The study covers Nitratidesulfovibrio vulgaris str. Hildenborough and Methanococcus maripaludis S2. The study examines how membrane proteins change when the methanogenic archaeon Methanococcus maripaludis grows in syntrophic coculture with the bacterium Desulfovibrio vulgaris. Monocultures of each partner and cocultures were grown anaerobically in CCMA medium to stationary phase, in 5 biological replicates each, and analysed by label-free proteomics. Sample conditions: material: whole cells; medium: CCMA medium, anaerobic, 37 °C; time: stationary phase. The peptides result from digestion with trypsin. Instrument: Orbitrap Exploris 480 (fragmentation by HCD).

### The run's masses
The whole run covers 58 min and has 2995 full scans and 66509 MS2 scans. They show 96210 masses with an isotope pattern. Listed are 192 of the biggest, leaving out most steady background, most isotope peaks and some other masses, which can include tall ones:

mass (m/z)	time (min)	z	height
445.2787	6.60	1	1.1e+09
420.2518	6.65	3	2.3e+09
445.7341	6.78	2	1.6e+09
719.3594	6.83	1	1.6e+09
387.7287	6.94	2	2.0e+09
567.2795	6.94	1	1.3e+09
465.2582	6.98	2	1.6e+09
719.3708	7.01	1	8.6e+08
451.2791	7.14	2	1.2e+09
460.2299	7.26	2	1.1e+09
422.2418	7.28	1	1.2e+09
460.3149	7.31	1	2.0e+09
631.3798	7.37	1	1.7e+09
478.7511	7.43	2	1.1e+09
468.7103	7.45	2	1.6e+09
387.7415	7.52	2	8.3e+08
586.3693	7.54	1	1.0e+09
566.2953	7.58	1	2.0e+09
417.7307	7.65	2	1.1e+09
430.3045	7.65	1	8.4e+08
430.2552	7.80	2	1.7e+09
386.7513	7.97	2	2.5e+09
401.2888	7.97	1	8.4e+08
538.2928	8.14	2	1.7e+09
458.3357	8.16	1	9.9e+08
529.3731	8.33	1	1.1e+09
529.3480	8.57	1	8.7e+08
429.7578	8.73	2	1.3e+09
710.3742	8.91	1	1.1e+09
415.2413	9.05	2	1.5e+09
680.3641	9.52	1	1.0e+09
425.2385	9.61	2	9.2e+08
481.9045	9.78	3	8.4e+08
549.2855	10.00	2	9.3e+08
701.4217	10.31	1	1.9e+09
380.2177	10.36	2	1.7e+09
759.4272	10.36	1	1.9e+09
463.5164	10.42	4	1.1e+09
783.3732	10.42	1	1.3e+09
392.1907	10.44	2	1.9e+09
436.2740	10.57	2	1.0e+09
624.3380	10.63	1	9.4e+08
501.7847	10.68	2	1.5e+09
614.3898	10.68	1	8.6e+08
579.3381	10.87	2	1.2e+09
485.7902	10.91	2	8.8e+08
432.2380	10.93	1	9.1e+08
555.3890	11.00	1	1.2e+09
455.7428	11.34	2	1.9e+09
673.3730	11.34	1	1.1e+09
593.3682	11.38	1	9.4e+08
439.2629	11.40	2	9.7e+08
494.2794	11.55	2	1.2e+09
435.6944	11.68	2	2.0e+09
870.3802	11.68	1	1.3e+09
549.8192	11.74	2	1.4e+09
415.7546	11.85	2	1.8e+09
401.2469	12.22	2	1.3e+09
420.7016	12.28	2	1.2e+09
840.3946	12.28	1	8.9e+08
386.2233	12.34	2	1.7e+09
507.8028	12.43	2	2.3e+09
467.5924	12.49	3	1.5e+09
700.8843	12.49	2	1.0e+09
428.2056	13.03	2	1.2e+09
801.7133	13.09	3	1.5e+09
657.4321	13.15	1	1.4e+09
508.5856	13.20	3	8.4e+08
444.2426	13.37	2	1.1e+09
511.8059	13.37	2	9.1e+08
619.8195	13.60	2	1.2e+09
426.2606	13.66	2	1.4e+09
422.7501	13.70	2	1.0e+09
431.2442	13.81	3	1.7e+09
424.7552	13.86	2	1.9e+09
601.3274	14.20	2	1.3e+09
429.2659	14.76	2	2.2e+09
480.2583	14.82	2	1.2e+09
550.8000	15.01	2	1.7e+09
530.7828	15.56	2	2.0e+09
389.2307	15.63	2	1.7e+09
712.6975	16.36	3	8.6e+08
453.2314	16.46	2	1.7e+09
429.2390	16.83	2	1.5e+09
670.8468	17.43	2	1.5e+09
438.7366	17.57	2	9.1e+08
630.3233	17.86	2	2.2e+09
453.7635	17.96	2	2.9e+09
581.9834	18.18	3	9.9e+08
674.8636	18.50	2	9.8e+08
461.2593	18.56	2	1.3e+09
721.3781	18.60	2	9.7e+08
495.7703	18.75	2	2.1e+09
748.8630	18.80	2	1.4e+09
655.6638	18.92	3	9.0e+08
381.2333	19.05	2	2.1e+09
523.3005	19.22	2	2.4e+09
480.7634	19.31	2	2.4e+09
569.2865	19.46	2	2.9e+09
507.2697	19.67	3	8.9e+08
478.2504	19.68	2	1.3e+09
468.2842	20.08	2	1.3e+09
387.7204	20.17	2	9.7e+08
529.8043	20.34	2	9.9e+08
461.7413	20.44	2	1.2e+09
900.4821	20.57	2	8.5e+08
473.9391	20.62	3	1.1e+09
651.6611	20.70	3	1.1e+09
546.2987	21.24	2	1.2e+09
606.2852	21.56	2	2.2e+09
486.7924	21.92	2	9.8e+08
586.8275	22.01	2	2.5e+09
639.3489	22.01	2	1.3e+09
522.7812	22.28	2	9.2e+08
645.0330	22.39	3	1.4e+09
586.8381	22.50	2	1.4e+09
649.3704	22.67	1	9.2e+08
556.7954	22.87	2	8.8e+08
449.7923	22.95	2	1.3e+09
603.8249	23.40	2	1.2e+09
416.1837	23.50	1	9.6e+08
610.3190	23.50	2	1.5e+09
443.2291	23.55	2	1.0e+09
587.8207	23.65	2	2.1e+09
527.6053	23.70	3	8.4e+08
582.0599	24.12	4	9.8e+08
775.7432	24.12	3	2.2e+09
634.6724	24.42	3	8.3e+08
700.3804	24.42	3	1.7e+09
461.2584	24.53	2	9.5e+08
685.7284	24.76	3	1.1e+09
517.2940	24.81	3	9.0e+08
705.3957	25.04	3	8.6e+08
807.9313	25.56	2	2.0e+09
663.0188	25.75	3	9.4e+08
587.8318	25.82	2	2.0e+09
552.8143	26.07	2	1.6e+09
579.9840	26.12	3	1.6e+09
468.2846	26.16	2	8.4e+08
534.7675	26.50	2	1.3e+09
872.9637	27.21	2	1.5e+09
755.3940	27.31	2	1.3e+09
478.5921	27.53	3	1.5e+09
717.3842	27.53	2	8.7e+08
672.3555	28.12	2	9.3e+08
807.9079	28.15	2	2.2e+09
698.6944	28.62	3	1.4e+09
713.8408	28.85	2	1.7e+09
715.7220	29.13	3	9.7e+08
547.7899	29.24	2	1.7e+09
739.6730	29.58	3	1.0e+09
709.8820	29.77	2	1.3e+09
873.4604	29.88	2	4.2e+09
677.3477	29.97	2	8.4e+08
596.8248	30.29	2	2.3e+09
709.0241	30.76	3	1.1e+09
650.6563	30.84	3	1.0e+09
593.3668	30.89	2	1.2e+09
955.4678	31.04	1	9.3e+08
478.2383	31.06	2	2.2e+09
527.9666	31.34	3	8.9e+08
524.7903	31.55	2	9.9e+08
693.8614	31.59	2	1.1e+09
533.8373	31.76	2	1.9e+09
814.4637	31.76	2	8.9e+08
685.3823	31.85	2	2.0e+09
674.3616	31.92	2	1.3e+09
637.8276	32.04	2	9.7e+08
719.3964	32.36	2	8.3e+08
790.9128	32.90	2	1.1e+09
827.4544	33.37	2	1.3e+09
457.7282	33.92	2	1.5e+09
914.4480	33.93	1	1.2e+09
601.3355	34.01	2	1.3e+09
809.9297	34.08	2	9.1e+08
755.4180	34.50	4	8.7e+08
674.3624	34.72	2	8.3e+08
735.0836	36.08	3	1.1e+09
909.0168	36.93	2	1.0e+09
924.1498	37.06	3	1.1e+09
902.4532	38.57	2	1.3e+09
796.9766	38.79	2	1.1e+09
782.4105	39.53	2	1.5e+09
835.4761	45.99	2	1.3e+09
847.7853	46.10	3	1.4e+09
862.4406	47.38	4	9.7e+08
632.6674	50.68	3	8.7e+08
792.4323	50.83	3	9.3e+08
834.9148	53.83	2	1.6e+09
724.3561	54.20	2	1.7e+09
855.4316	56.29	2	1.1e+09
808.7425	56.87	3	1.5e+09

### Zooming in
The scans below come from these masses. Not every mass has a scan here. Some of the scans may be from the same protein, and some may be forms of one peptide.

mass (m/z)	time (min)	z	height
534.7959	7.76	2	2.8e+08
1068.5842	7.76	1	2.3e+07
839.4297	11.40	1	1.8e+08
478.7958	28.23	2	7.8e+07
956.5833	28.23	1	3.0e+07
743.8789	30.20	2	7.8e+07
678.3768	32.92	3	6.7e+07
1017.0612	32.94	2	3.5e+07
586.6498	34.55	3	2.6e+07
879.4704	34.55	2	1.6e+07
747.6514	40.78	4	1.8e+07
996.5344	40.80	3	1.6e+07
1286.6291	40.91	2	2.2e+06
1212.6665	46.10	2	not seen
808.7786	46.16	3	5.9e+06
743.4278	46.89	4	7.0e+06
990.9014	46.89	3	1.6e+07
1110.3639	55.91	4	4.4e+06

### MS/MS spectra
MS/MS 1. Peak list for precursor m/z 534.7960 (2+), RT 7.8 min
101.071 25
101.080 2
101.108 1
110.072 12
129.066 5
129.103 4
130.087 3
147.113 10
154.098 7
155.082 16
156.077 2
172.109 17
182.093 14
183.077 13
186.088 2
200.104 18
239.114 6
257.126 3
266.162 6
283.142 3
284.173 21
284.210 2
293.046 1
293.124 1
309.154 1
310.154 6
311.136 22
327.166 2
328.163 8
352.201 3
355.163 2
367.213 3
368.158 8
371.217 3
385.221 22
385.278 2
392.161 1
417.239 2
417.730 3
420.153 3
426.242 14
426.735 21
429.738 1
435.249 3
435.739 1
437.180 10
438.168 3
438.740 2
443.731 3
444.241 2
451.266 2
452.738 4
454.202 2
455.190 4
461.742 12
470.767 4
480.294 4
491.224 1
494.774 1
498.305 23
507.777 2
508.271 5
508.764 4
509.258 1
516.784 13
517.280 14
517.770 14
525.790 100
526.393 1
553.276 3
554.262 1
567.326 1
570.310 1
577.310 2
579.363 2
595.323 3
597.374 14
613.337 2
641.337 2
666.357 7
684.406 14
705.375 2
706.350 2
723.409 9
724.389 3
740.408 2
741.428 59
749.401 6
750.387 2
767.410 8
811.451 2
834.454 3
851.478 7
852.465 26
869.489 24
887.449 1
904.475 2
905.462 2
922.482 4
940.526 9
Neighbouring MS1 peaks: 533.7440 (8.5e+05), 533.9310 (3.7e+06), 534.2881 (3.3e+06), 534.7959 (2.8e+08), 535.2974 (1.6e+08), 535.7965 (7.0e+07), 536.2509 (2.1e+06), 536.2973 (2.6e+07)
Proposed sequence: QAQGSVLTHK
Conf.: confident, 99%
Fragment ions: a1 (101.071); imm K (101.108); imm H (110.072); y1-H2O (129.103); y1-NH3 (130.087); y1 (147.113); a2 (172.109); b2-H2O (182.093); b2-NH3 (183.077); int(QG) (186.088); b2 (200.104); int(TH) (239.114); int(AQG) (257.126); y2-H2O (266.162); y2 (284.173); b3-H2O (310.154); b3-NH3 (311.136); b3 (328.163); int(LTH) (352.201); y3-H2O (367.213); b4-NH3 (368.158); y7 2+ (371.217); y3 (385.221); y8-H2O 2+ (426.242); y8-NH3 2+ (426.735); y8 2+ (435.249); int(VLTH) (451.266); b9-H2O 2+ (452.738); b5-H2O (454.202); b5-NH3 (455.190); b9 2+ (461.742); y9 2+ (470.767); y4-H2O (480.294); y4 (498.305); parent-H2O 2+ (525.790); b6-H2O (553.276); b6-NH3 (554.262); y5-H2O (579.363); y5 (597.374); b7-H2O (666.357); y6 (684.406); y7 (741.428); b8-H2O (767.410); y8-H2O (851.478); y8-NH3 (852.465); y8 (869.489); b9-H2O (904.475); b9 (922.482); y9 (940.526)

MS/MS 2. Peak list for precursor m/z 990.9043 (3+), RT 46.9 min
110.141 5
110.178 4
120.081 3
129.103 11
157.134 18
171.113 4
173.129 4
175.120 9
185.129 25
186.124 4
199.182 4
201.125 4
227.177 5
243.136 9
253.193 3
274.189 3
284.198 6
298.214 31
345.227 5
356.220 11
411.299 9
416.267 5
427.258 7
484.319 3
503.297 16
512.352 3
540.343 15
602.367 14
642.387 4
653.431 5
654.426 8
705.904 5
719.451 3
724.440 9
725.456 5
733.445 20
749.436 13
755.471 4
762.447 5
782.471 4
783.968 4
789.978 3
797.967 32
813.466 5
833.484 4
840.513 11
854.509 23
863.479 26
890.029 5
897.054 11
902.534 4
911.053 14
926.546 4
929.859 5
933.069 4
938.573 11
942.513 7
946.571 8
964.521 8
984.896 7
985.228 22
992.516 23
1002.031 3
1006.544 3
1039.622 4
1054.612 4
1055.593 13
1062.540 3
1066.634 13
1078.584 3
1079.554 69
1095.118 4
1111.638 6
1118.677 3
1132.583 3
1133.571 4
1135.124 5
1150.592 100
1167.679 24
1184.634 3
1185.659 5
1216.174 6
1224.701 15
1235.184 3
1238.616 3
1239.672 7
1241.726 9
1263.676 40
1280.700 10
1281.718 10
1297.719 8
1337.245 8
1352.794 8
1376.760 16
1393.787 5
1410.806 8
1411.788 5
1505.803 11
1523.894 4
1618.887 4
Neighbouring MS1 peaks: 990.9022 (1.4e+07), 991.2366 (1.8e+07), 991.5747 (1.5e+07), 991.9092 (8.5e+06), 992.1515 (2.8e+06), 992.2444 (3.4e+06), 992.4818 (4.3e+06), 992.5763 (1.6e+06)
Proposed sequence: AIILEIERQTGKLELIASENFVSAAVR
Conf.: confident, 99%
Fragment ions: imm F (120.081); a2 (157.134); int(AV) (171.113); y1 (175.120); b2 (185.129); int(GK) (186.124); int(II-CO) (199.182); int(II) (227.177); int(LE) (243.136); y2 (274.189); b3 (298.214); y3 (345.227); int(ILE) (356.220); b4 (411.299); y4 (416.267); int(ELIA) (427.258); int(KLEL) (484.319); y5 (503.297); a5 (512.352); b5 (540.343); y6 (602.367); b6 (653.431); b13-H2O 2+ (724.440); b13 2+ (733.445); y7 (749.436); b7 (782.471); b14 2+ (797.967); b15 2+ (854.509); y8 (863.479); b16-NH3 2+ (902.534); b16 2+ (911.053); b8 (938.573); b17 2+ (946.571); parent-H2O 3+ (984.896); parent-NH3 3+ (985.228); y9 (992.516); b19 2+ (1054.612); b9 (1066.634); y10 (1079.554); y20 2+ (1095.118); b20 2+ (1111.638); y11-H2O (1132.583); y11-NH3 (1133.571); y11 (1150.592); b10 (1167.679); y22 2+ (1216.174); b11 (1224.701); y12 (1263.676); y23 2+ (1280.700); y24 2+ (1337.245); b12 (1352.794); y13 (1376.760); y25 2+ (1393.787); y14 (1505.803); y15 (1618.887)

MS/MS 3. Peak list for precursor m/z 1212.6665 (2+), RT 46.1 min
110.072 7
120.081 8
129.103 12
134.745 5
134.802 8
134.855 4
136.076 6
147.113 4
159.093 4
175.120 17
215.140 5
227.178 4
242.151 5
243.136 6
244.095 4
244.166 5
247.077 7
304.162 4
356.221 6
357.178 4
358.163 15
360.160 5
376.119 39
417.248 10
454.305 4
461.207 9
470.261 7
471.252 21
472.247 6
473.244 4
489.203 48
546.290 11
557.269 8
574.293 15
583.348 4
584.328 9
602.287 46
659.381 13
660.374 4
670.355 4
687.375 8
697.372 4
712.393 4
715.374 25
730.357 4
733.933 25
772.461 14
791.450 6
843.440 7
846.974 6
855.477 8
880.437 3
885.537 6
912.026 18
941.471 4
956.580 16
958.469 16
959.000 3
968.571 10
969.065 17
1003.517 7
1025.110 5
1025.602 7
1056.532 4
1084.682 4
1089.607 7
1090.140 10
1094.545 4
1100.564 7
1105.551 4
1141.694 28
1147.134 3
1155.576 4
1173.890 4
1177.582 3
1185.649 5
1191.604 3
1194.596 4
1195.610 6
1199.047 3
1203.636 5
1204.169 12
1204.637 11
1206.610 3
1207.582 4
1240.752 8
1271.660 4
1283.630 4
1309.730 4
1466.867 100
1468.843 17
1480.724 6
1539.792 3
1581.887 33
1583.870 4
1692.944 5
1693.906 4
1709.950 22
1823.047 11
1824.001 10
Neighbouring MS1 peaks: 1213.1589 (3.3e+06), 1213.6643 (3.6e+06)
Proposed sequence: MDELLLQDPEVGKAIILEIER
Conf.: confident, 99%
Fragment ions: y1 (175.120); int(EL-CO) (215.140); int(LL) (227.178); int(LQ) (242.151); int(EL) (243.136); int(QD) (244.095); b2 (247.077); y2 (304.162); int(ELL) (356.221); int(LQD) (357.178); int(DEL) (358.163); b3 (376.119); y3 (417.248); a4 (461.207); int(LLQD) (470.261); b4 (489.203); y4 (546.290); a5 (574.293); b5 (602.287); y5 (659.381); a6 (687.375); b6-H2O (697.372); b6 (715.374); y13 2+ (733.933); y6 (772.461); y14 2+ (791.450); b7 (843.440); y15-NH3 2+ (846.974); y15 2+ (855.477); y7 (885.537); y16 2+ (912.026); y8 (956.580); b8 (958.469); y17 2+ (968.571); y17 2+ M+1 (969.065); y18 2+ (1025.110); y9 (1084.682); y19 2+ (1089.607); y10 (1141.694); y20 2+ (1147.134); parent-H2O 2+ (1203.636); y11 (1240.752); b11 (1283.630); y13 (1466.867); b14 (1539.792); y14 (1581.887); y15-NH3 (1692.944); y15 (1709.950); y16 (1823.047)

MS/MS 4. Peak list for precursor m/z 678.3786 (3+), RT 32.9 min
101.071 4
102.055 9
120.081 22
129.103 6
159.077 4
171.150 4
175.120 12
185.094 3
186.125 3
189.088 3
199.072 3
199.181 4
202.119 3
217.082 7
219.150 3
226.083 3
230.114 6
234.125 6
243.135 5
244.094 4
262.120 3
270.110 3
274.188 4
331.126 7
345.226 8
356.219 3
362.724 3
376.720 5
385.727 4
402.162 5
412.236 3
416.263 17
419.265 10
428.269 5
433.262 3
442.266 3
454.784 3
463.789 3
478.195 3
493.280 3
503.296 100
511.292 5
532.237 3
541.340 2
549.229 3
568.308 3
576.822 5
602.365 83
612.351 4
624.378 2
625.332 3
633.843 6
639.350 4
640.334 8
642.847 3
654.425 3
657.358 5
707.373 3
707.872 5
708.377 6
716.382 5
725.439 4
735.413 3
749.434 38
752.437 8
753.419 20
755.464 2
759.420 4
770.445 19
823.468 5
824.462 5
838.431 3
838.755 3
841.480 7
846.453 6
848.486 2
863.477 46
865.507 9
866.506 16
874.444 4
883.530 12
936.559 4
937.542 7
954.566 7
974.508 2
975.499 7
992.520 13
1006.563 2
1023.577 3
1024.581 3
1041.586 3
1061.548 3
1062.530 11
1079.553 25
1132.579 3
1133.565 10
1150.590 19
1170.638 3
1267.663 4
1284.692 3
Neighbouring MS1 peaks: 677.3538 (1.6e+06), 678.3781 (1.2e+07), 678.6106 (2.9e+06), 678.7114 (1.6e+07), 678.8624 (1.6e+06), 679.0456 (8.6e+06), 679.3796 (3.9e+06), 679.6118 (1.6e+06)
Compared with scan 2, the neutral mass is about 937.58 Da lighter. Recurring here: that scan's y4, y5, y6, y7, y8, y9, y10 and y11. Shifted by that mass, divided by the ion's charge: scan 2's b15 2+ to 385.727 (b7 2+ here), b16 2+ to 442.266 (b8 2+ here), b20 2+ to 642.847 (b12 2+ here).
Proposed sequence: QTGKLELIASENFVSAAVR
Conf.: confident, 99%
Fragment ions: a1 (101.071); imm E (102.055); imm F (120.081); int(TG) (159.077); y1 (175.120); int(GK) (186.125); int(SE-CO) (189.088); int(SE-H2O) (199.072); a2 (202.119); int(SE) (217.082); int(EN-H2O) (226.083); b2 (230.114); int(NF-CO) (234.125); int(LE) (243.135); int(EN) (244.094); int(NF) (262.120); b3-NH3 (270.110); y2 (274.188); int(SEN) (331.126); y3 (345.226); int(LEL) (356.219); b7-H2O 2+ (376.720); b7 2+ (385.727); int(ASEN) (402.162); y4 (416.263); b8-H2O 2+ (433.262); b8 2+ (442.266); int(SENF) (478.195); y5 (503.296); b5-NH3 (511.292); b11-H2O 2+ (576.822); y6 (602.365); b12-H2O 2+ (633.843); b6-H2O (639.350); b6-NH3 (640.334); b12 2+ (642.847); b6 (657.358); b13-H2O 2+ (707.373); b13-NH3 2+ (707.872); b13-NH3 2+ M+1 (708.377); b13 2+ (716.382); y7 (749.434); b7-H2O (752.437); b7-NH3 (753.419); b7 (770.445); y8-NH3 (846.453); y8 (863.477); b8-NH3 (866.506); b8 (883.530); b9-H2O (936.559); b9-NH3 (937.542); b9 (954.566); y9-H2O (974.508); y9-NH3 (975.499); y9 (992.520); b10-NH3 (1024.581); y10-H2O (1061.548); y10-NH3 (1062.530); y10 (1079.553); y11-H2O (1132.579); y11-NH3 (1133.565); y11 (1150.590); b11 (1170.638); b12-NH3 (1267.663); b12 (1284.692)

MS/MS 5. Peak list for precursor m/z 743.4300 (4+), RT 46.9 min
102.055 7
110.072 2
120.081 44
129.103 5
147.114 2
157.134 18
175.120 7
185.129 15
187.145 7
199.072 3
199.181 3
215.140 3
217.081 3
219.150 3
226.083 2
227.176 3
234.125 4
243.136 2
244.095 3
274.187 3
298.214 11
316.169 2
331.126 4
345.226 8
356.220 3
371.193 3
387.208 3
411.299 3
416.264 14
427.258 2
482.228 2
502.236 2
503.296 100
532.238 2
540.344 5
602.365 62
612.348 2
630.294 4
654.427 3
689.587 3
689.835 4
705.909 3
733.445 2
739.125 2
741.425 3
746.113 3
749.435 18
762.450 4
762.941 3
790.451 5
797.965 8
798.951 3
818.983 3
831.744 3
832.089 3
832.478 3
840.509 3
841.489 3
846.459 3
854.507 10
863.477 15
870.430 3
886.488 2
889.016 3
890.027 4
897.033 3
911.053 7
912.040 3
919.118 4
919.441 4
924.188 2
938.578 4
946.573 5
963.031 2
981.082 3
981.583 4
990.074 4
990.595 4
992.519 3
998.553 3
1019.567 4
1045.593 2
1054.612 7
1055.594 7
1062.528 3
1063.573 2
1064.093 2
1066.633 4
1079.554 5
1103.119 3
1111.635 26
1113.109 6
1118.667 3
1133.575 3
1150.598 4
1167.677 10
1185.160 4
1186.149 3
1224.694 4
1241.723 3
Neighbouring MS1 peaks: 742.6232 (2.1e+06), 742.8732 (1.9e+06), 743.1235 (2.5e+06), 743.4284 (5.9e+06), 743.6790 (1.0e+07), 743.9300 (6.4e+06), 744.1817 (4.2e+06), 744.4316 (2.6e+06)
Same neutral mass as scan 2, at another charge and at about the same time. Recurring here: that scan's y4, y5, y6, y7, y8, y9, y10 and y11.
Proposed sequence: AIILEIERQTGKLELIASENFVSAAVR
Conf.: confident, 99%
Fragment ions: imm E (102.055); imm F (120.081); a2 (157.134); y1 (175.120); b2 (185.129); int(SE-H2O) (199.072); int(II-CO) (199.181); int(LE-CO) (215.140); int(SE) (217.081); int(EN-H2O) (226.083); int(II) (227.176); int(LE) (243.136); int(EN) (244.095); y2 (274.187); b3 (298.214); int(SEN) (331.126); y3 (345.226); int(ILE) (356.220); b4 (411.299); y4 (416.264); int(ELIA) (427.258); y5 (503.296); b5 (540.344); y6 (602.365); b13 2+ (733.445); b20 3+ (741.425); y7 (749.435); b21 3+ (790.451); b14 2+ (797.965); y8-NH3 (846.459); b15 2+ (854.507); y8 (863.477); b16 2+ (911.053); b8 (938.578); b17 2+ (946.573); b18-H2O 2+ (981.082); b18-NH3 2+ (981.583); b18 2+ (990.074); y9 (992.519); b19-H2O 2+ (1045.593); b19 2+ (1054.612); y10-NH3 (1062.528); b9 (1066.633); y10 (1079.554); b20-NH3 2+ (1103.119); b20 2+ (1111.635); y11-NH3 (1133.575); y11 (1150.598); b10 (1167.677); b21 2+ (1185.160); b11 (1224.694)

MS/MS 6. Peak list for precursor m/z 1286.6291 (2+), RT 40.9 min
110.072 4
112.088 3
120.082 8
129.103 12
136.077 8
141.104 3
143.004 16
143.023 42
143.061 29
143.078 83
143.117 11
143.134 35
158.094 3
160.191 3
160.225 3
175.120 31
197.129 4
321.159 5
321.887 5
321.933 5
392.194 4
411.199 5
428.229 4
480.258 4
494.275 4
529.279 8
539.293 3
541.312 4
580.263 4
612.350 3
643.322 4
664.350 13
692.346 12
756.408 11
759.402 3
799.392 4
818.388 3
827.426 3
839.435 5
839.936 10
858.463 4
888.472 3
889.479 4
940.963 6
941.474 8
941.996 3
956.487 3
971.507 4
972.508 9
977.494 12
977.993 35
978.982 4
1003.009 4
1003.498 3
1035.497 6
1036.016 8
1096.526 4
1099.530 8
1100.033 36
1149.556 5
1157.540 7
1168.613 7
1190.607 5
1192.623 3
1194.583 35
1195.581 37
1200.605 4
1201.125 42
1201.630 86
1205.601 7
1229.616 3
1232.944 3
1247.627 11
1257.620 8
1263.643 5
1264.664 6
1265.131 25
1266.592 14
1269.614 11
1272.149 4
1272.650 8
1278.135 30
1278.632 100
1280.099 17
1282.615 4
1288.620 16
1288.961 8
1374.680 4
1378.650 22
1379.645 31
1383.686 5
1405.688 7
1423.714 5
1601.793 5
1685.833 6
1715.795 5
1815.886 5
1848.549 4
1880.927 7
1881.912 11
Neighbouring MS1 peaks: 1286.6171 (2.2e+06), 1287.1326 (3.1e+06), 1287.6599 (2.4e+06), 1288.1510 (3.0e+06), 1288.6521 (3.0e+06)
Proposed sequence: no reliable match

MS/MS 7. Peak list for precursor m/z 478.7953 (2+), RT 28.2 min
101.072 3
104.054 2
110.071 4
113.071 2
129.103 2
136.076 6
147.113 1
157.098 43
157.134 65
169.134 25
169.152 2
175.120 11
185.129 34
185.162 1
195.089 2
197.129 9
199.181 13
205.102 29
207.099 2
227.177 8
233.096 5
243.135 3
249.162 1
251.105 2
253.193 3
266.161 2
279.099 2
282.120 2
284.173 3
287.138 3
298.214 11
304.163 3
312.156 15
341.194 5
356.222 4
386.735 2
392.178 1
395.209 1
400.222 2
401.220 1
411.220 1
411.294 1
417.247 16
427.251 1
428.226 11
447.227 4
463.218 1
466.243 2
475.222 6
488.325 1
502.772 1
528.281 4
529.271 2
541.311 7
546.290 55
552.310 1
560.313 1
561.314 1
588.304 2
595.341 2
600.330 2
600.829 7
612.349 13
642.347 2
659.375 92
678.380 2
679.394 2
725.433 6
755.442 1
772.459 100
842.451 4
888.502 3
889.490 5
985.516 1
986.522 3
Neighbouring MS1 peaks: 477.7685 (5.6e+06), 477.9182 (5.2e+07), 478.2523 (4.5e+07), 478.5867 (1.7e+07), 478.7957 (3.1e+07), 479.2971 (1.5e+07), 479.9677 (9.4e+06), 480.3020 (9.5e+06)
Compared with scan 3, this peptide measures about 1467.74 Da lighter. The peaks in common include that scan's y1, y2, y3, y4, y5 and y6.
Proposed sequence: AIILEIER
Conf.: confident, 99%
Fragment ions: a2 (157.134); y1 (175.120); b2 (185.129); int(II-CO) (199.181); int(II) (227.177); int(LE) (243.135); y2-NH3 (287.138); b3 (298.214); y2 (304.163); int(ILE) (356.222); y6 2+ (386.735); y3-NH3 (400.222); b4 (411.294); y3 (417.247); y4-H2O (528.281); y4 (546.290); y5-NH3 (642.347); y5 (659.375); y6 (772.459)
Another precursor seems to contribute: TMPVDYLALSGHK (3+), giving y1 (147.113); b2 (233.096); y2 (284.173); y3 (341.194); y4 (428.226); y5 (541.311); y6 (612.349); y7 (725.433); y8 (888.502)

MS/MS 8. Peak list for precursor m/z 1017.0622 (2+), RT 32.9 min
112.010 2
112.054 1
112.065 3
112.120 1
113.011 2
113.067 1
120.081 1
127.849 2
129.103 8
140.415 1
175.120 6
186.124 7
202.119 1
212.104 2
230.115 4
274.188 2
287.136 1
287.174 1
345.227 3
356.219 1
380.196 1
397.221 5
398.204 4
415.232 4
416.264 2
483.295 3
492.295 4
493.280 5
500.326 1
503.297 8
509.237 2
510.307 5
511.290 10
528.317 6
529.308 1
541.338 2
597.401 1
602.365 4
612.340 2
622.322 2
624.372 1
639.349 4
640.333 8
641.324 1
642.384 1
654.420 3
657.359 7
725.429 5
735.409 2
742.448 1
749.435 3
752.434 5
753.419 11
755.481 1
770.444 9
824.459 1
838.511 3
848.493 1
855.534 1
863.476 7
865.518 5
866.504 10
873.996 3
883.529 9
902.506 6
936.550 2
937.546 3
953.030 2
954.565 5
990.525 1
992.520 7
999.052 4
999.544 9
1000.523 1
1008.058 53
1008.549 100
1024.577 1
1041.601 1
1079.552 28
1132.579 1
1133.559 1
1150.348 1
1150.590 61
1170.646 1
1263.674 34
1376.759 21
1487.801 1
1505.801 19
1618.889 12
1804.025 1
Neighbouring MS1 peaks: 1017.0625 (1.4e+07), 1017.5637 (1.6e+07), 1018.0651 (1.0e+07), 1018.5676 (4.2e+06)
Same neutral mass as scan 4, in a different charge state and at about the same time. The peaks in common include scan 4's y4, y5, y6, y7, y8, y9, y10 and y11.
Proposed sequence: QTGKLELIASENFVSAAVR
Conf.: confident, 99%
Fragment ions: imm F (120.081); y1 (175.120); int(GK) (186.124); a2 (202.119); b2-H2O (212.104); b2 (230.115); y2 (274.188); b3 (287.136); int(TGK) (287.174); y3 (345.227); int(LEL) (356.219); b4-H2O (397.221); b4-NH3 (398.204); b4 (415.232); y4 (416.264); a5 (500.326); y5 (503.297); b5-H2O (510.307); b5-NH3 (511.290); b5 (528.317); y6 (602.365); b6-H2O (639.349); b6-NH3 (640.333); b6 (657.359); a7 (742.448); y7 (749.435); b7-H2O (752.434); b7-NH3 (753.419); b7 (770.444); a8 (855.534); y8 (863.476); b8-H2O (865.518); b8-NH3 (866.504); y16 2+ (873.996); b8 (883.529); y17 2+ (902.506); b9-H2O (936.550); b9-NH3 (937.546); y18 2+ (953.030); b9 (954.565); y9 (992.520); parent-H2O 2+ (1008.058); parent-NH3 2+ (1008.549); b10-NH3 (1024.577); b10 (1041.601); y10 (1079.552); y11-H2O (1132.579); y11-NH3 (1133.559); y11 (1150.590); b11 (1170.646); y12 (1263.674); y13 (1376.759); y14-H2O (1487.801); y14 (1505.801); y15 (1618.889)

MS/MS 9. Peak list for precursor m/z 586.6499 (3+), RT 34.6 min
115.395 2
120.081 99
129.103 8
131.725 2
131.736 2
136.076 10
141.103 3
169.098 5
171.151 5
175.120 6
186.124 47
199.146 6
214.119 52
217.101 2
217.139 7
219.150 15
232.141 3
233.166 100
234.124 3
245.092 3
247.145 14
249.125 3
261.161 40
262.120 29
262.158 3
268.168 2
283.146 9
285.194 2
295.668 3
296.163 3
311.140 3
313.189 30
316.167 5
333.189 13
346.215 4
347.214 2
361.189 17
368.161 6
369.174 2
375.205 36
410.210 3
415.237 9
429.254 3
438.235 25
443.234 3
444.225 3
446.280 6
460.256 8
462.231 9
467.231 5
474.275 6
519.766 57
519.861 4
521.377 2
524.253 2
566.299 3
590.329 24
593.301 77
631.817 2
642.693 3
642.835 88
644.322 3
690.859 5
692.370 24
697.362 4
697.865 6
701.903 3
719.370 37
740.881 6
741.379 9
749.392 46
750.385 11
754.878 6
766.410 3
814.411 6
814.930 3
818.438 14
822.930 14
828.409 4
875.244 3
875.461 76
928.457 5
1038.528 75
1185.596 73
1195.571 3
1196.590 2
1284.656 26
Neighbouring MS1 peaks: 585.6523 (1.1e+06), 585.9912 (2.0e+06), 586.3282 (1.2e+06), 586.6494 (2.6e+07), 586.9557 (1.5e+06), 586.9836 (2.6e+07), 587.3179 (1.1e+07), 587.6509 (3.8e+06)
Proposed sequence: LFNVVFYGVEKETGR
Conf.: confident, 99%
Fragment ions: imm F (120.081); imm Y (136.076); int(VV-CO) (171.151); y1 (175.120); int(NV-CO) (186.124); int(VV) (199.146); int(NV) (214.119); int(VF-CO) (219.150); y2 (232.141); a2 (233.166); int(FN-CO) (234.124); int(VF) (247.145); b2 (261.161); int(FN) (262.120); int(FY-CO) (283.146); y5 2+ (295.668); int(FY) (311.140); int(NVV) (313.189); y3 (333.189); int(VVF) (346.215); int(FNV) (361.189); int(FYG) (368.161); b3 (375.205); int(VFY) (410.210); y8 2+ (438.235); y4-H2O (444.225); a4 (446.280); int(FNVV) (460.256); y4 (462.231); int(VFYG) (467.231); b4 (474.275); y9 2+ (519.766); y5 (590.329); y10 2+ (593.301); y11 2+ (642.835); y12 2+ (692.370); y6 (719.370); y13-NH3 2+ (740.881); y13-NH3 2+ M+1 (741.379); y13 2+ (749.392); y14-NH3 2+ (814.411); y7 (818.438); y14 2+ (822.930); y8 (875.461); y9 (1038.528); y10 (1185.596); y11 (1284.656)

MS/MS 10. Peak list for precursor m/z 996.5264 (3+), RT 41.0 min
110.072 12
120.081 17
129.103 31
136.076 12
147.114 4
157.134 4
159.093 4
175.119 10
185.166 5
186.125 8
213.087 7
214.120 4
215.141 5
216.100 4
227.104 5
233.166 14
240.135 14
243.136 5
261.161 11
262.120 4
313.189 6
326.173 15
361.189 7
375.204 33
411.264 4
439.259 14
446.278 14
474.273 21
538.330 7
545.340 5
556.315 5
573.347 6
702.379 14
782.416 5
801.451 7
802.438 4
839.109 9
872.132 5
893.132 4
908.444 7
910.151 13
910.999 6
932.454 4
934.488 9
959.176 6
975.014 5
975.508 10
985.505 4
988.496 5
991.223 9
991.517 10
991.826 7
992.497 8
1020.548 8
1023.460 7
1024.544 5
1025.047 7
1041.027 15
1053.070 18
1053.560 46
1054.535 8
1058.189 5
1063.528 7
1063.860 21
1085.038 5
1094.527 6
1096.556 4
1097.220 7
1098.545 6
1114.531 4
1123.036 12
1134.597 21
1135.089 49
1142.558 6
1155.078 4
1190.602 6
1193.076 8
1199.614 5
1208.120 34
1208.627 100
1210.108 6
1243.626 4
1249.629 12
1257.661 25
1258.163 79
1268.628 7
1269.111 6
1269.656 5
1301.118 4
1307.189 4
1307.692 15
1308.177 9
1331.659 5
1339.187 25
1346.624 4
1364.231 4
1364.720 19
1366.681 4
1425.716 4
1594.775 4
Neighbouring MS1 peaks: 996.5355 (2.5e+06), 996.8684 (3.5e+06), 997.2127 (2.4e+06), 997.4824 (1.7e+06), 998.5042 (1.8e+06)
Relative to scan 9, this peptide measures about 1229.63 Da heavier. Recurring here: that scan's b2, b3, b4 and y1. Shifted by that mass, divided by the ion's charge: scan 9's y8 2+ to 1053.070 (y19 2+ here), y9 2+ to 1134.597 (y20 2+ here), y10 2+ to 1208.120 (y21 2+ here), y11 2+ to 1257.661 (y22 2+ here), y12 2+ to 1307.189 (y23 2+ here).
Proposed sequence: LFNVVFYGVEKETGRIDYEQVAALAR
Conf.: fairly confident, 90%
Fragment ions: imm F (120.081); imm Y (136.076); y1 (175.119); a2 (233.166); b2 (261.161); int(NVV) (313.189); int(FNV) (361.189); b3 (375.204); a4 (446.278); b4 (474.273); b5-NH3 (556.315); b5 (573.347); y17 2+ (975.014); b17-H2O 2+ (975.508); y9 (1020.548); y18 2+ (1024.544); y18 2+ M+1 (1025.047); y19 2+ (1053.070); y20 2+ (1134.597); y20 2+ M+1 (1135.089); y21-NH3 2+ (1199.614); y21 2+ (1208.120); y22 2+ (1257.661); y23 2+ (1307.189); y24 2+ (1364.231)

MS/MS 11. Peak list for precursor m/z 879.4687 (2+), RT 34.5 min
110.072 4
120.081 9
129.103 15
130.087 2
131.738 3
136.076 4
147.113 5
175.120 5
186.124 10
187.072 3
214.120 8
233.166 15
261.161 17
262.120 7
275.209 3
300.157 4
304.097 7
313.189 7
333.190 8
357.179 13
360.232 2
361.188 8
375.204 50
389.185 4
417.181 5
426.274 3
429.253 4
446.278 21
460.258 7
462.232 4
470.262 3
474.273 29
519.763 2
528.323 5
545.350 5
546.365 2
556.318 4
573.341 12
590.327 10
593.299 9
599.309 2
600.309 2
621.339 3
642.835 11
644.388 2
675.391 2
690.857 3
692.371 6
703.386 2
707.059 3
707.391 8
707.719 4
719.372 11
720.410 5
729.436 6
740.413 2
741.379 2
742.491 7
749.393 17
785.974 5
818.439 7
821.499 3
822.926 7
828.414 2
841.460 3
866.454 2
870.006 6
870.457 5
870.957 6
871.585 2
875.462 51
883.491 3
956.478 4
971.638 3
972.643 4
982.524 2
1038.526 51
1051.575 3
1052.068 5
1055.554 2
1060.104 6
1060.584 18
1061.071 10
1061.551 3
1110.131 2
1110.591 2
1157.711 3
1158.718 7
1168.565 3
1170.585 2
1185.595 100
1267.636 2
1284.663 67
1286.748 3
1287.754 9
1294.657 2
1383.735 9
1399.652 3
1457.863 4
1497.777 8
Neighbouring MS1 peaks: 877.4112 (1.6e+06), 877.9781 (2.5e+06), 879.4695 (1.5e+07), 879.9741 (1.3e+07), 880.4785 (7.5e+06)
The same neutral mass as scan 9, at another charge and at about the same time. Recurring here: scan 9's y9 2+, y10, y10 2+, y11, y11 2+, y12 2+, y13 2+ and y14 2+.
Proposed sequence: LFNVVFYGVEKETGR
Conf.: confident, 99%
Fragment ions: imm F (120.081); imm Y (136.076); y1 (175.120); int(NV-CO) (186.124); int(NV) (214.120); a2 (233.166); b2 (261.161); int(FN) (262.120); int(NVV) (313.189); y3 (333.190); int(FNV) (361.188); b3 (375.204); a4 (446.278); int(FNVV) (460.258); y4 (462.232); b4 (474.273); y9 2+ (519.763); a5 (545.350); b5-NH3 (556.318); b5 (573.341); y5 (590.327); y10 2+ (593.299); y11 2+ (642.835); y12 2+ (692.371); b6-NH3 (703.386); y6 (719.372); b6 (720.410); y13 2+ (749.393); y7 (818.439); y14 2+ (822.926); b7-NH3 (866.454); parent-H2O 2+ (870.457); parent-NH3 2+ (870.957); y8 (875.462); y9 (1038.526); y10-NH3 (1168.565); y10 (1185.595); y11-NH3 (1267.636); y11 (1284.663); y12 (1383.735); y13 (1497.777)

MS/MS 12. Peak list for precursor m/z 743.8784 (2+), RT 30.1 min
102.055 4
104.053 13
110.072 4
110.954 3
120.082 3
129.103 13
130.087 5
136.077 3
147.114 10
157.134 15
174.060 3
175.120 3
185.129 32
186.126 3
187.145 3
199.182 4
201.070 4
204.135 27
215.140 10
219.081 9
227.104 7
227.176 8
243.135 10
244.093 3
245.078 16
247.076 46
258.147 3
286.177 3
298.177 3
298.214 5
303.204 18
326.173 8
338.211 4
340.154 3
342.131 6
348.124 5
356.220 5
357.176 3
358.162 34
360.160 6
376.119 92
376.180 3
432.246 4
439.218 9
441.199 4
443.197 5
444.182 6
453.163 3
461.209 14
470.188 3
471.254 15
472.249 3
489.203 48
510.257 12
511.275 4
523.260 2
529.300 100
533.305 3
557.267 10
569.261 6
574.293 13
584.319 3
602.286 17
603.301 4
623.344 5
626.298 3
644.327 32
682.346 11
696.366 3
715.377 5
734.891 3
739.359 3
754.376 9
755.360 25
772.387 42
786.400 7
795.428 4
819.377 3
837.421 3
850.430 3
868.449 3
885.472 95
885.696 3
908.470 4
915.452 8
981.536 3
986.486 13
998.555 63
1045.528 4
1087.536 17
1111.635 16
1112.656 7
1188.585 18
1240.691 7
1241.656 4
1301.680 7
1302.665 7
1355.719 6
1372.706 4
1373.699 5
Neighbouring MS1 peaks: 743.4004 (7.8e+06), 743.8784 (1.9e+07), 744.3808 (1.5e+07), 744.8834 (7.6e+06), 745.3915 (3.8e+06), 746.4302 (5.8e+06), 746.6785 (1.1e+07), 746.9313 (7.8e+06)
Compared with scan 3, this peptide measures about 937.58 Da lighter. Recurring here: that scan's b2, b3, b4, b5 and b6. Shifted by that mass: that scan's y13 to 529.300 (y5 here), y15 to 772.387 (y7 here), y16 to 885.472 (y8 here).
Proposed sequence: MDELLLQDPEVGK
Conf.: confident, 99%
Fragment ions: imm E (102.055); imm M (104.053); y1-H2O (129.103); y1-NH3 (130.087); y1 (147.114); y2-H2O (186.126); int(LL-CO) (199.182); y2 (204.135); int(EL-CO) (215.140); a2 (219.081); int(PE) (227.104); int(LL) (227.176); int(EL) (243.135); int(QD) (244.093); int(DE) (245.078); b2 (247.076); y3-NH3 (286.177); y3 (303.204); int(PEV) (326.173); int(ELL-H2O) (338.211); int(DEL-H2O) (340.154); int(DPE) (342.131); a3 (348.124); int(ELL) (356.220); int(LQD) (357.176); int(DEL) (358.162); b3 (376.119); y4 (432.246); int(DPEV) (441.199); a4 (461.209); int(QDPE) (470.188); b4 (489.203); y5 (529.300); a5 (574.293); b5 (602.286); y6 (644.327); b6 (715.377); y7-H2O (754.376); y7-NH3 (755.360); y7 (772.387); y8-NH3 (868.449); y8 (885.472); y9-NH3 (981.536); y9 (998.555); y10 (1111.635); y11 (1240.691); y12 (1355.719)
Another precursor seems to contribute: IALTTAEYLAYEK (2+), giving b2 (185.129); b3 (298.214); y3 (439.218); y4 (510.257); y5 (623.344); y7 (915.452); y8 (986.486); y9 (1087.536); y10 (1188.585); y12 (1372.706)

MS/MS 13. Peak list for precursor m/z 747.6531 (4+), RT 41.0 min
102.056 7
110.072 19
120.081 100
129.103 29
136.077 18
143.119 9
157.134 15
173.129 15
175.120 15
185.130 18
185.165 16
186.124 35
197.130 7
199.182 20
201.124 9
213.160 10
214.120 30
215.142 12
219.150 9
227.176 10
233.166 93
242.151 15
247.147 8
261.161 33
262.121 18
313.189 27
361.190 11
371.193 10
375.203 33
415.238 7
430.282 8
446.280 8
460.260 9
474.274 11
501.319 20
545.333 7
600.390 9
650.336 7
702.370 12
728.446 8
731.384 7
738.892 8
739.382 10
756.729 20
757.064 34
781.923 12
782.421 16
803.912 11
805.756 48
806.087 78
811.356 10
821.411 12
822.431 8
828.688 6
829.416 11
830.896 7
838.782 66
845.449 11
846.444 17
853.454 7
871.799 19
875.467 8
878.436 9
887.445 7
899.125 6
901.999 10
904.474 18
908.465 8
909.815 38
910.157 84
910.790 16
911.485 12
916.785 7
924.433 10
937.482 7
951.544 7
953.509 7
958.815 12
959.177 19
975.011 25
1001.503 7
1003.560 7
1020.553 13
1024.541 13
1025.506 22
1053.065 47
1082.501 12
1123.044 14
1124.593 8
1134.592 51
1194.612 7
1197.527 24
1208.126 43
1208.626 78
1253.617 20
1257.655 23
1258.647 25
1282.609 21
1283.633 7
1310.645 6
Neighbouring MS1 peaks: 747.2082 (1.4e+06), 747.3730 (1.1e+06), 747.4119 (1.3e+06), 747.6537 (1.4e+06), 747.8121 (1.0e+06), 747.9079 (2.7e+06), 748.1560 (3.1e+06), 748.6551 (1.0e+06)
Same neutral mass as scan 10, at another charge and at about the same time. Shared peaks include scan 10's y1, y9, y17 2+, y18 2+, y19 2+, y20 2+, y21 2+ and y22 2+.
Proposed sequence: LFNVVFYGVEKETGRIDYEQVAALAR
Conf.: confident, 99%
Fragment ions: imm E (102.056); imm F (120.081); imm Y (136.077); int(AL-CO) (157.134); y1 (175.120); int(AL) (185.130); int(NV-CO) (186.124); int(NV) (214.120); int(VF-CO) (219.150); a2 (233.166); int(VF) (247.147); b2 (261.161); int(FN) (262.121); int(NVV) (313.189); int(FNV) (361.190); b3 (375.203); y4 (430.282); a4 (446.280); int(FNVV) (460.260); b4 (474.274); y5 (501.319); y6 (600.390); y17 3+ (650.336); y19 3+ (702.370); y7 (728.446); y13 2+ (731.384); y20 3+ (756.729); y20 3+ M+1 (757.064); y14 2+ (781.923); y14 2+ M+1 (782.421); y21 3+ (805.756); y21 3+ M+1 (806.087); y22 3+ (838.782); y15 2+ (846.444); b22 3+ (853.454); y23 3+ (871.799); y24 3+ (909.815); y24 3+ M+1 (910.157); y17 2+ (975.011); y9 (1020.553); y18 2+ (1024.541); y19 2+ (1053.065); y20 2+ (1134.592); b20 2+ (1194.612); y21 2+ (1208.126); y21 2+ M+1 (1208.626); y22 2+ (1257.655)
Another precursor seems to contribute: IQEVFDLAAEFGR (2+), giving b2 (242.151); b3 (371.193); b7 (845.449); y8 (878.436); y9 (1025.506); y11 (1253.617)

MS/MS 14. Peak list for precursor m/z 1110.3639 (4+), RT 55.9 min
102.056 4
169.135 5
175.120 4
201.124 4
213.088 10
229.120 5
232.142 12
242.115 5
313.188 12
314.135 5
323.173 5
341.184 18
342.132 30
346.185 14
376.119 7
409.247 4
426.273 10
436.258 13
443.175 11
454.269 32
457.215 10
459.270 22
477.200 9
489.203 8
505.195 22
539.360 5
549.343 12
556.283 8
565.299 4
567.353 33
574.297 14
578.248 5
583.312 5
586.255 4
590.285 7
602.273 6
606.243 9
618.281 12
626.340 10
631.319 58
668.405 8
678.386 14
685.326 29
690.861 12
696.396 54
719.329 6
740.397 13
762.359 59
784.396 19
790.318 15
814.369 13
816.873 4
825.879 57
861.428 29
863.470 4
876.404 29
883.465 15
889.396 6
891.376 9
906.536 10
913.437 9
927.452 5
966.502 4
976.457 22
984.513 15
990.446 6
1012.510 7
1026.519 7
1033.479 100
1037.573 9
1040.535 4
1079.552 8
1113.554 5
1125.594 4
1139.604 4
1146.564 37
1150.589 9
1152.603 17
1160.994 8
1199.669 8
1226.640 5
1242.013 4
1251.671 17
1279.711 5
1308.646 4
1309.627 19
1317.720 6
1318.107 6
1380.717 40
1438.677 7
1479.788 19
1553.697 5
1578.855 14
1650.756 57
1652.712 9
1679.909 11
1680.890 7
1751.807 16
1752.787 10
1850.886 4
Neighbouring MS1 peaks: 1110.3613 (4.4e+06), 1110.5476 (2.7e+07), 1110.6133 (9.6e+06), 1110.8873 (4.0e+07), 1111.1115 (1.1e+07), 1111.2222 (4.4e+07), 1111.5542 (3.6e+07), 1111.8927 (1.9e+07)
Relative to scan 2, this peptide measures about 1467.74 Da heavier. Recurring here: scan 2's y1, y8, y10 and y11.
Proposed sequence: MDELLLQDPEVGKAIILEIERQTGKLELIASENFVSAAVR
Conf.: fairly confident, 90%
Fragment ions: imm E (102.056); y1 (175.120); b3 (376.119); b4 (489.203); y19 3+ (678.386); y8 (863.470); b16 2+ (883.465); y10 (1079.552); b20 2+ (1125.594); y11 (1150.589); y32 3+ (1160.994); y34 3+ (1242.013); y35 3+ (1279.711)
Another precursor seems to contribute: SGPVLLEPIMDVEVVTPDEYLGDVMGDLNGR (3+), giving y2 (232.142); b3 (242.115); b4 (341.184); y3 (346.185); b5 (454.269); y4 (459.270); b6 (567.353); y5 (574.297); y6 (631.319); b7 (696.396); y7 (762.359); y8 (861.428); b9 (906.536); y9 (976.457); y10 (1033.479); b10 (1037.573); y11 (1146.564); b11 (1152.603); b12 (1251.671); y12 (1309.627); b13 (1380.717); y13 (1438.677); b14 (1479.788); y14 (1553.697); b15 (1578.855); y15 (1650.756); y16 (1751.807)

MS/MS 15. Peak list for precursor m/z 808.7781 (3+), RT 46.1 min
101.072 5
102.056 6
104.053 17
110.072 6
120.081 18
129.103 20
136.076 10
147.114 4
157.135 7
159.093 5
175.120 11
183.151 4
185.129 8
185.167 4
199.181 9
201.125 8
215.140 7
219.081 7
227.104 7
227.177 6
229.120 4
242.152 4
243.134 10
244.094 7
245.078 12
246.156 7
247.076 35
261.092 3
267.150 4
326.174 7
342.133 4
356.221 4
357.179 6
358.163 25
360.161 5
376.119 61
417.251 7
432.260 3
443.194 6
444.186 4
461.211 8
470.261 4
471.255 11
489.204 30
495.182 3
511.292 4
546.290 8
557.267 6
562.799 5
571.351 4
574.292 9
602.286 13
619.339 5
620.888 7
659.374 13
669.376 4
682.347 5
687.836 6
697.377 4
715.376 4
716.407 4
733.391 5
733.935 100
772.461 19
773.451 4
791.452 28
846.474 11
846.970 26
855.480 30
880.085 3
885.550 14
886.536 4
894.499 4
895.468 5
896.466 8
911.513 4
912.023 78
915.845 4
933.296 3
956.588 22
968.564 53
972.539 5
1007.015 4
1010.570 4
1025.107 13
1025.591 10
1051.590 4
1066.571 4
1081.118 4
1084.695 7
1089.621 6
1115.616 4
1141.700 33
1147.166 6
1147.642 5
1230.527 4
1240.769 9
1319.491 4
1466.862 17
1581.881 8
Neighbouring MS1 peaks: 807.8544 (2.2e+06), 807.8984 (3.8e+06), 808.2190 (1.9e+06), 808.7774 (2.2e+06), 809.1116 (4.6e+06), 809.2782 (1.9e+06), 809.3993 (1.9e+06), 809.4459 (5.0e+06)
Same neutral mass as scan 3, at another charge and at about the same time. Shared peaks include scan 3's y13 2+, y14, y14 2+, y15 2+, y16 2+, y17 2+, y18 2+ and y19 2+.
Proposed sequence: MDELLLQDPEVGKAIILEIER
Conf.: confident, 99%
Fragment ions: imm Q (101.072); imm E (102.056); imm M (104.053); int(AI-CO) (157.135); y1 (175.120); int(AI) (185.129); int(LL-CO) (199.181); int(EV-CO) (201.125); int(EL-CO) (215.140); a2 (219.081); int(PE) (227.104); int(LL) (227.177); int(EV) (229.120); int(LQ) (242.152); int(EL) (243.134); int(QD) (244.094); int(DE) (245.078); b2 (247.076); int(PEV) (326.174); int(DPE) (342.133); int(ELL) (356.221); int(LQD) (357.179); int(DEL) (358.163); b3 (376.119); y3 (417.251); a4 (461.211); int(LLQD) (470.261); b4 (489.204); int(PEVGK) (511.292); y4 (546.290); y10 2+ (571.351); a5 (574.292); b5 (602.286); y11 2+ (620.888); y5 (659.374); b6 (715.376); y13 2+ (733.935); y6 (772.461); y14 2+ (791.452); y15-H2O 2+ (846.474); y15-NH3 2+ (846.970); y15 2+ (855.480); y7 (885.550); y16 2+ (912.023); y8 (956.588); y17 2+ (968.564); y18 2+ (1025.107); y19-NH3 2+ (1081.118); y19 2+ (1089.621); y10 (1141.700); y11 (1240.769); y13 (1466.862); y14 (1581.881)

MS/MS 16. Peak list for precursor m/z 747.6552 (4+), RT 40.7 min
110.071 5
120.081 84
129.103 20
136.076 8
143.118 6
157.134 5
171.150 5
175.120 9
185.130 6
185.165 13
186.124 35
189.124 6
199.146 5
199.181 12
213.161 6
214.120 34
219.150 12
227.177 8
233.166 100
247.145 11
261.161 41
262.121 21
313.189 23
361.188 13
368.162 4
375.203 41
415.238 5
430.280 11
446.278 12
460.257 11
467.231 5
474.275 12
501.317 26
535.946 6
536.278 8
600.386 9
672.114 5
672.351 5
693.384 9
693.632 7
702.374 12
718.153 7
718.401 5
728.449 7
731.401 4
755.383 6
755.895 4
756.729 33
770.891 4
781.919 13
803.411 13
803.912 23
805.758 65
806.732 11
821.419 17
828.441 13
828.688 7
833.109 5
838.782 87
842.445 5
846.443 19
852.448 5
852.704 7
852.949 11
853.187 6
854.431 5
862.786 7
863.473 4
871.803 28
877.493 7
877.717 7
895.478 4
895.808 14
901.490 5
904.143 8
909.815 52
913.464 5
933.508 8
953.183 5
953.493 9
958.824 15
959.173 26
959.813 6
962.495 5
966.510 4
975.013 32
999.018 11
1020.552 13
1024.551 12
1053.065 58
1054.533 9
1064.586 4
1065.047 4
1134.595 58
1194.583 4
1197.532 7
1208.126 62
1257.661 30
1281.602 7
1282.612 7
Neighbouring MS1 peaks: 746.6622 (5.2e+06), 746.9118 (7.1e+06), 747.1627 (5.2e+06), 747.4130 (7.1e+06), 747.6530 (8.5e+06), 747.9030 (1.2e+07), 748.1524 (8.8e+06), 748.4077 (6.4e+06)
Same precursor as scan 13 and at about the same time. Recurring here: that scan's y20 2+, y20 3+, y21 2+, y21 3+, y22 2+, y22 3+, y23 3+ and y24 3+.
Proposed sequence: LFNVVFYGVEKETGRIDYEQVAALAR
Conf.: confident, 99%
Fragment ions: imm F (120.081); imm Y (136.076); int(AL-CO) (157.134); int(VV-CO) (171.150); y1 (175.120); int(AL) (185.130); int(NV-CO) (186.124); int(VV) (199.146); int(NV) (214.120); int(VF-CO) (219.150); a2 (233.166); int(VF) (247.145); b2 (261.161); int(FN) (262.121); int(NVV) (313.189); int(FNV) (361.188); int(FYG) (368.162); b3 (375.203); y4 (430.280); a4 (446.278); int(FNVV) (460.257); int(VFYG) (467.231); b4 (474.275); y5 (501.317); y6 (600.386); y19 3+ (702.374); y7 (728.449); y13 2+ (731.401); b13-NH3 2+ (755.383); y20 3+ (756.729); y14 2+ (781.919); y21 3+ (805.758); y22 3+ (838.782); y15 2+ (846.443); y23 3+ (871.803); y16-H2O 2+ (901.490); y24 3+ (909.815); y17-NH3 2+ (966.510); y17 2+ (975.013); y9 (1020.552); y18 2+ (1024.551); y19 2+ (1053.065); y20 2+ (1134.595); y21 2+ (1208.126); y22 2+ (1257.661)

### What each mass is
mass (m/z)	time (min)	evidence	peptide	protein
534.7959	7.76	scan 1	QAQGSVLTHK	glyA
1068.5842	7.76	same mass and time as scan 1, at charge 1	QAQGSVLTHK	glyA
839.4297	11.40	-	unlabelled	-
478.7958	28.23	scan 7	AIILEIER	glyA
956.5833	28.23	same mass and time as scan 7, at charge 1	AIILEIER	glyA
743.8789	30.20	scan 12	MDELLLQDPEVGK	glyA
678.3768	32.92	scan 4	QTGKLELIASENFVSAAVR	glyA
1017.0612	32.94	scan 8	QTGKLELIASENFVSAAVR	glyA
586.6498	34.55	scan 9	LFNVVFYGVEKETGR	glyA
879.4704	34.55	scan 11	LFNVVFYGVEKETGR	glyA
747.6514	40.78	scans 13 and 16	LFNVVFYGVEKETGRIDYEQVAALAR	glyA
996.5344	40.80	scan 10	LFNVVFYGVEKETGRIDYEQVAALAR	glyA
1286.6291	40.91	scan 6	unlabelled	-
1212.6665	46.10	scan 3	MDELLLQDPEVGKAIILEIER	glyA
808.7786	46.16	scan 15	MDELLLQDPEVGKAIILEIER	glyA
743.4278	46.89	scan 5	AIILEIERQTGKLELIASENFVSAAVR	glyA
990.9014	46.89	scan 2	AIILEIERQTGKLELIASENFVSAAVR	glyA
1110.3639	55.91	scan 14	MDELLLQDPEVGKAIILEIERQTGKLELIASENFVSAAVR	glyA

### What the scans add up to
- Scans 1, 2, 3, 4, 5, 7, 8, 9, 10, 11, 12, 13, 14, 15 and 16: 9 peptides of Serine hydroxymethyltransferase (glyA, Q72CT0, Nitratidesulfovibrio vulgaris). These scans cover residues 1-50 and 135-160 of its 412 residues.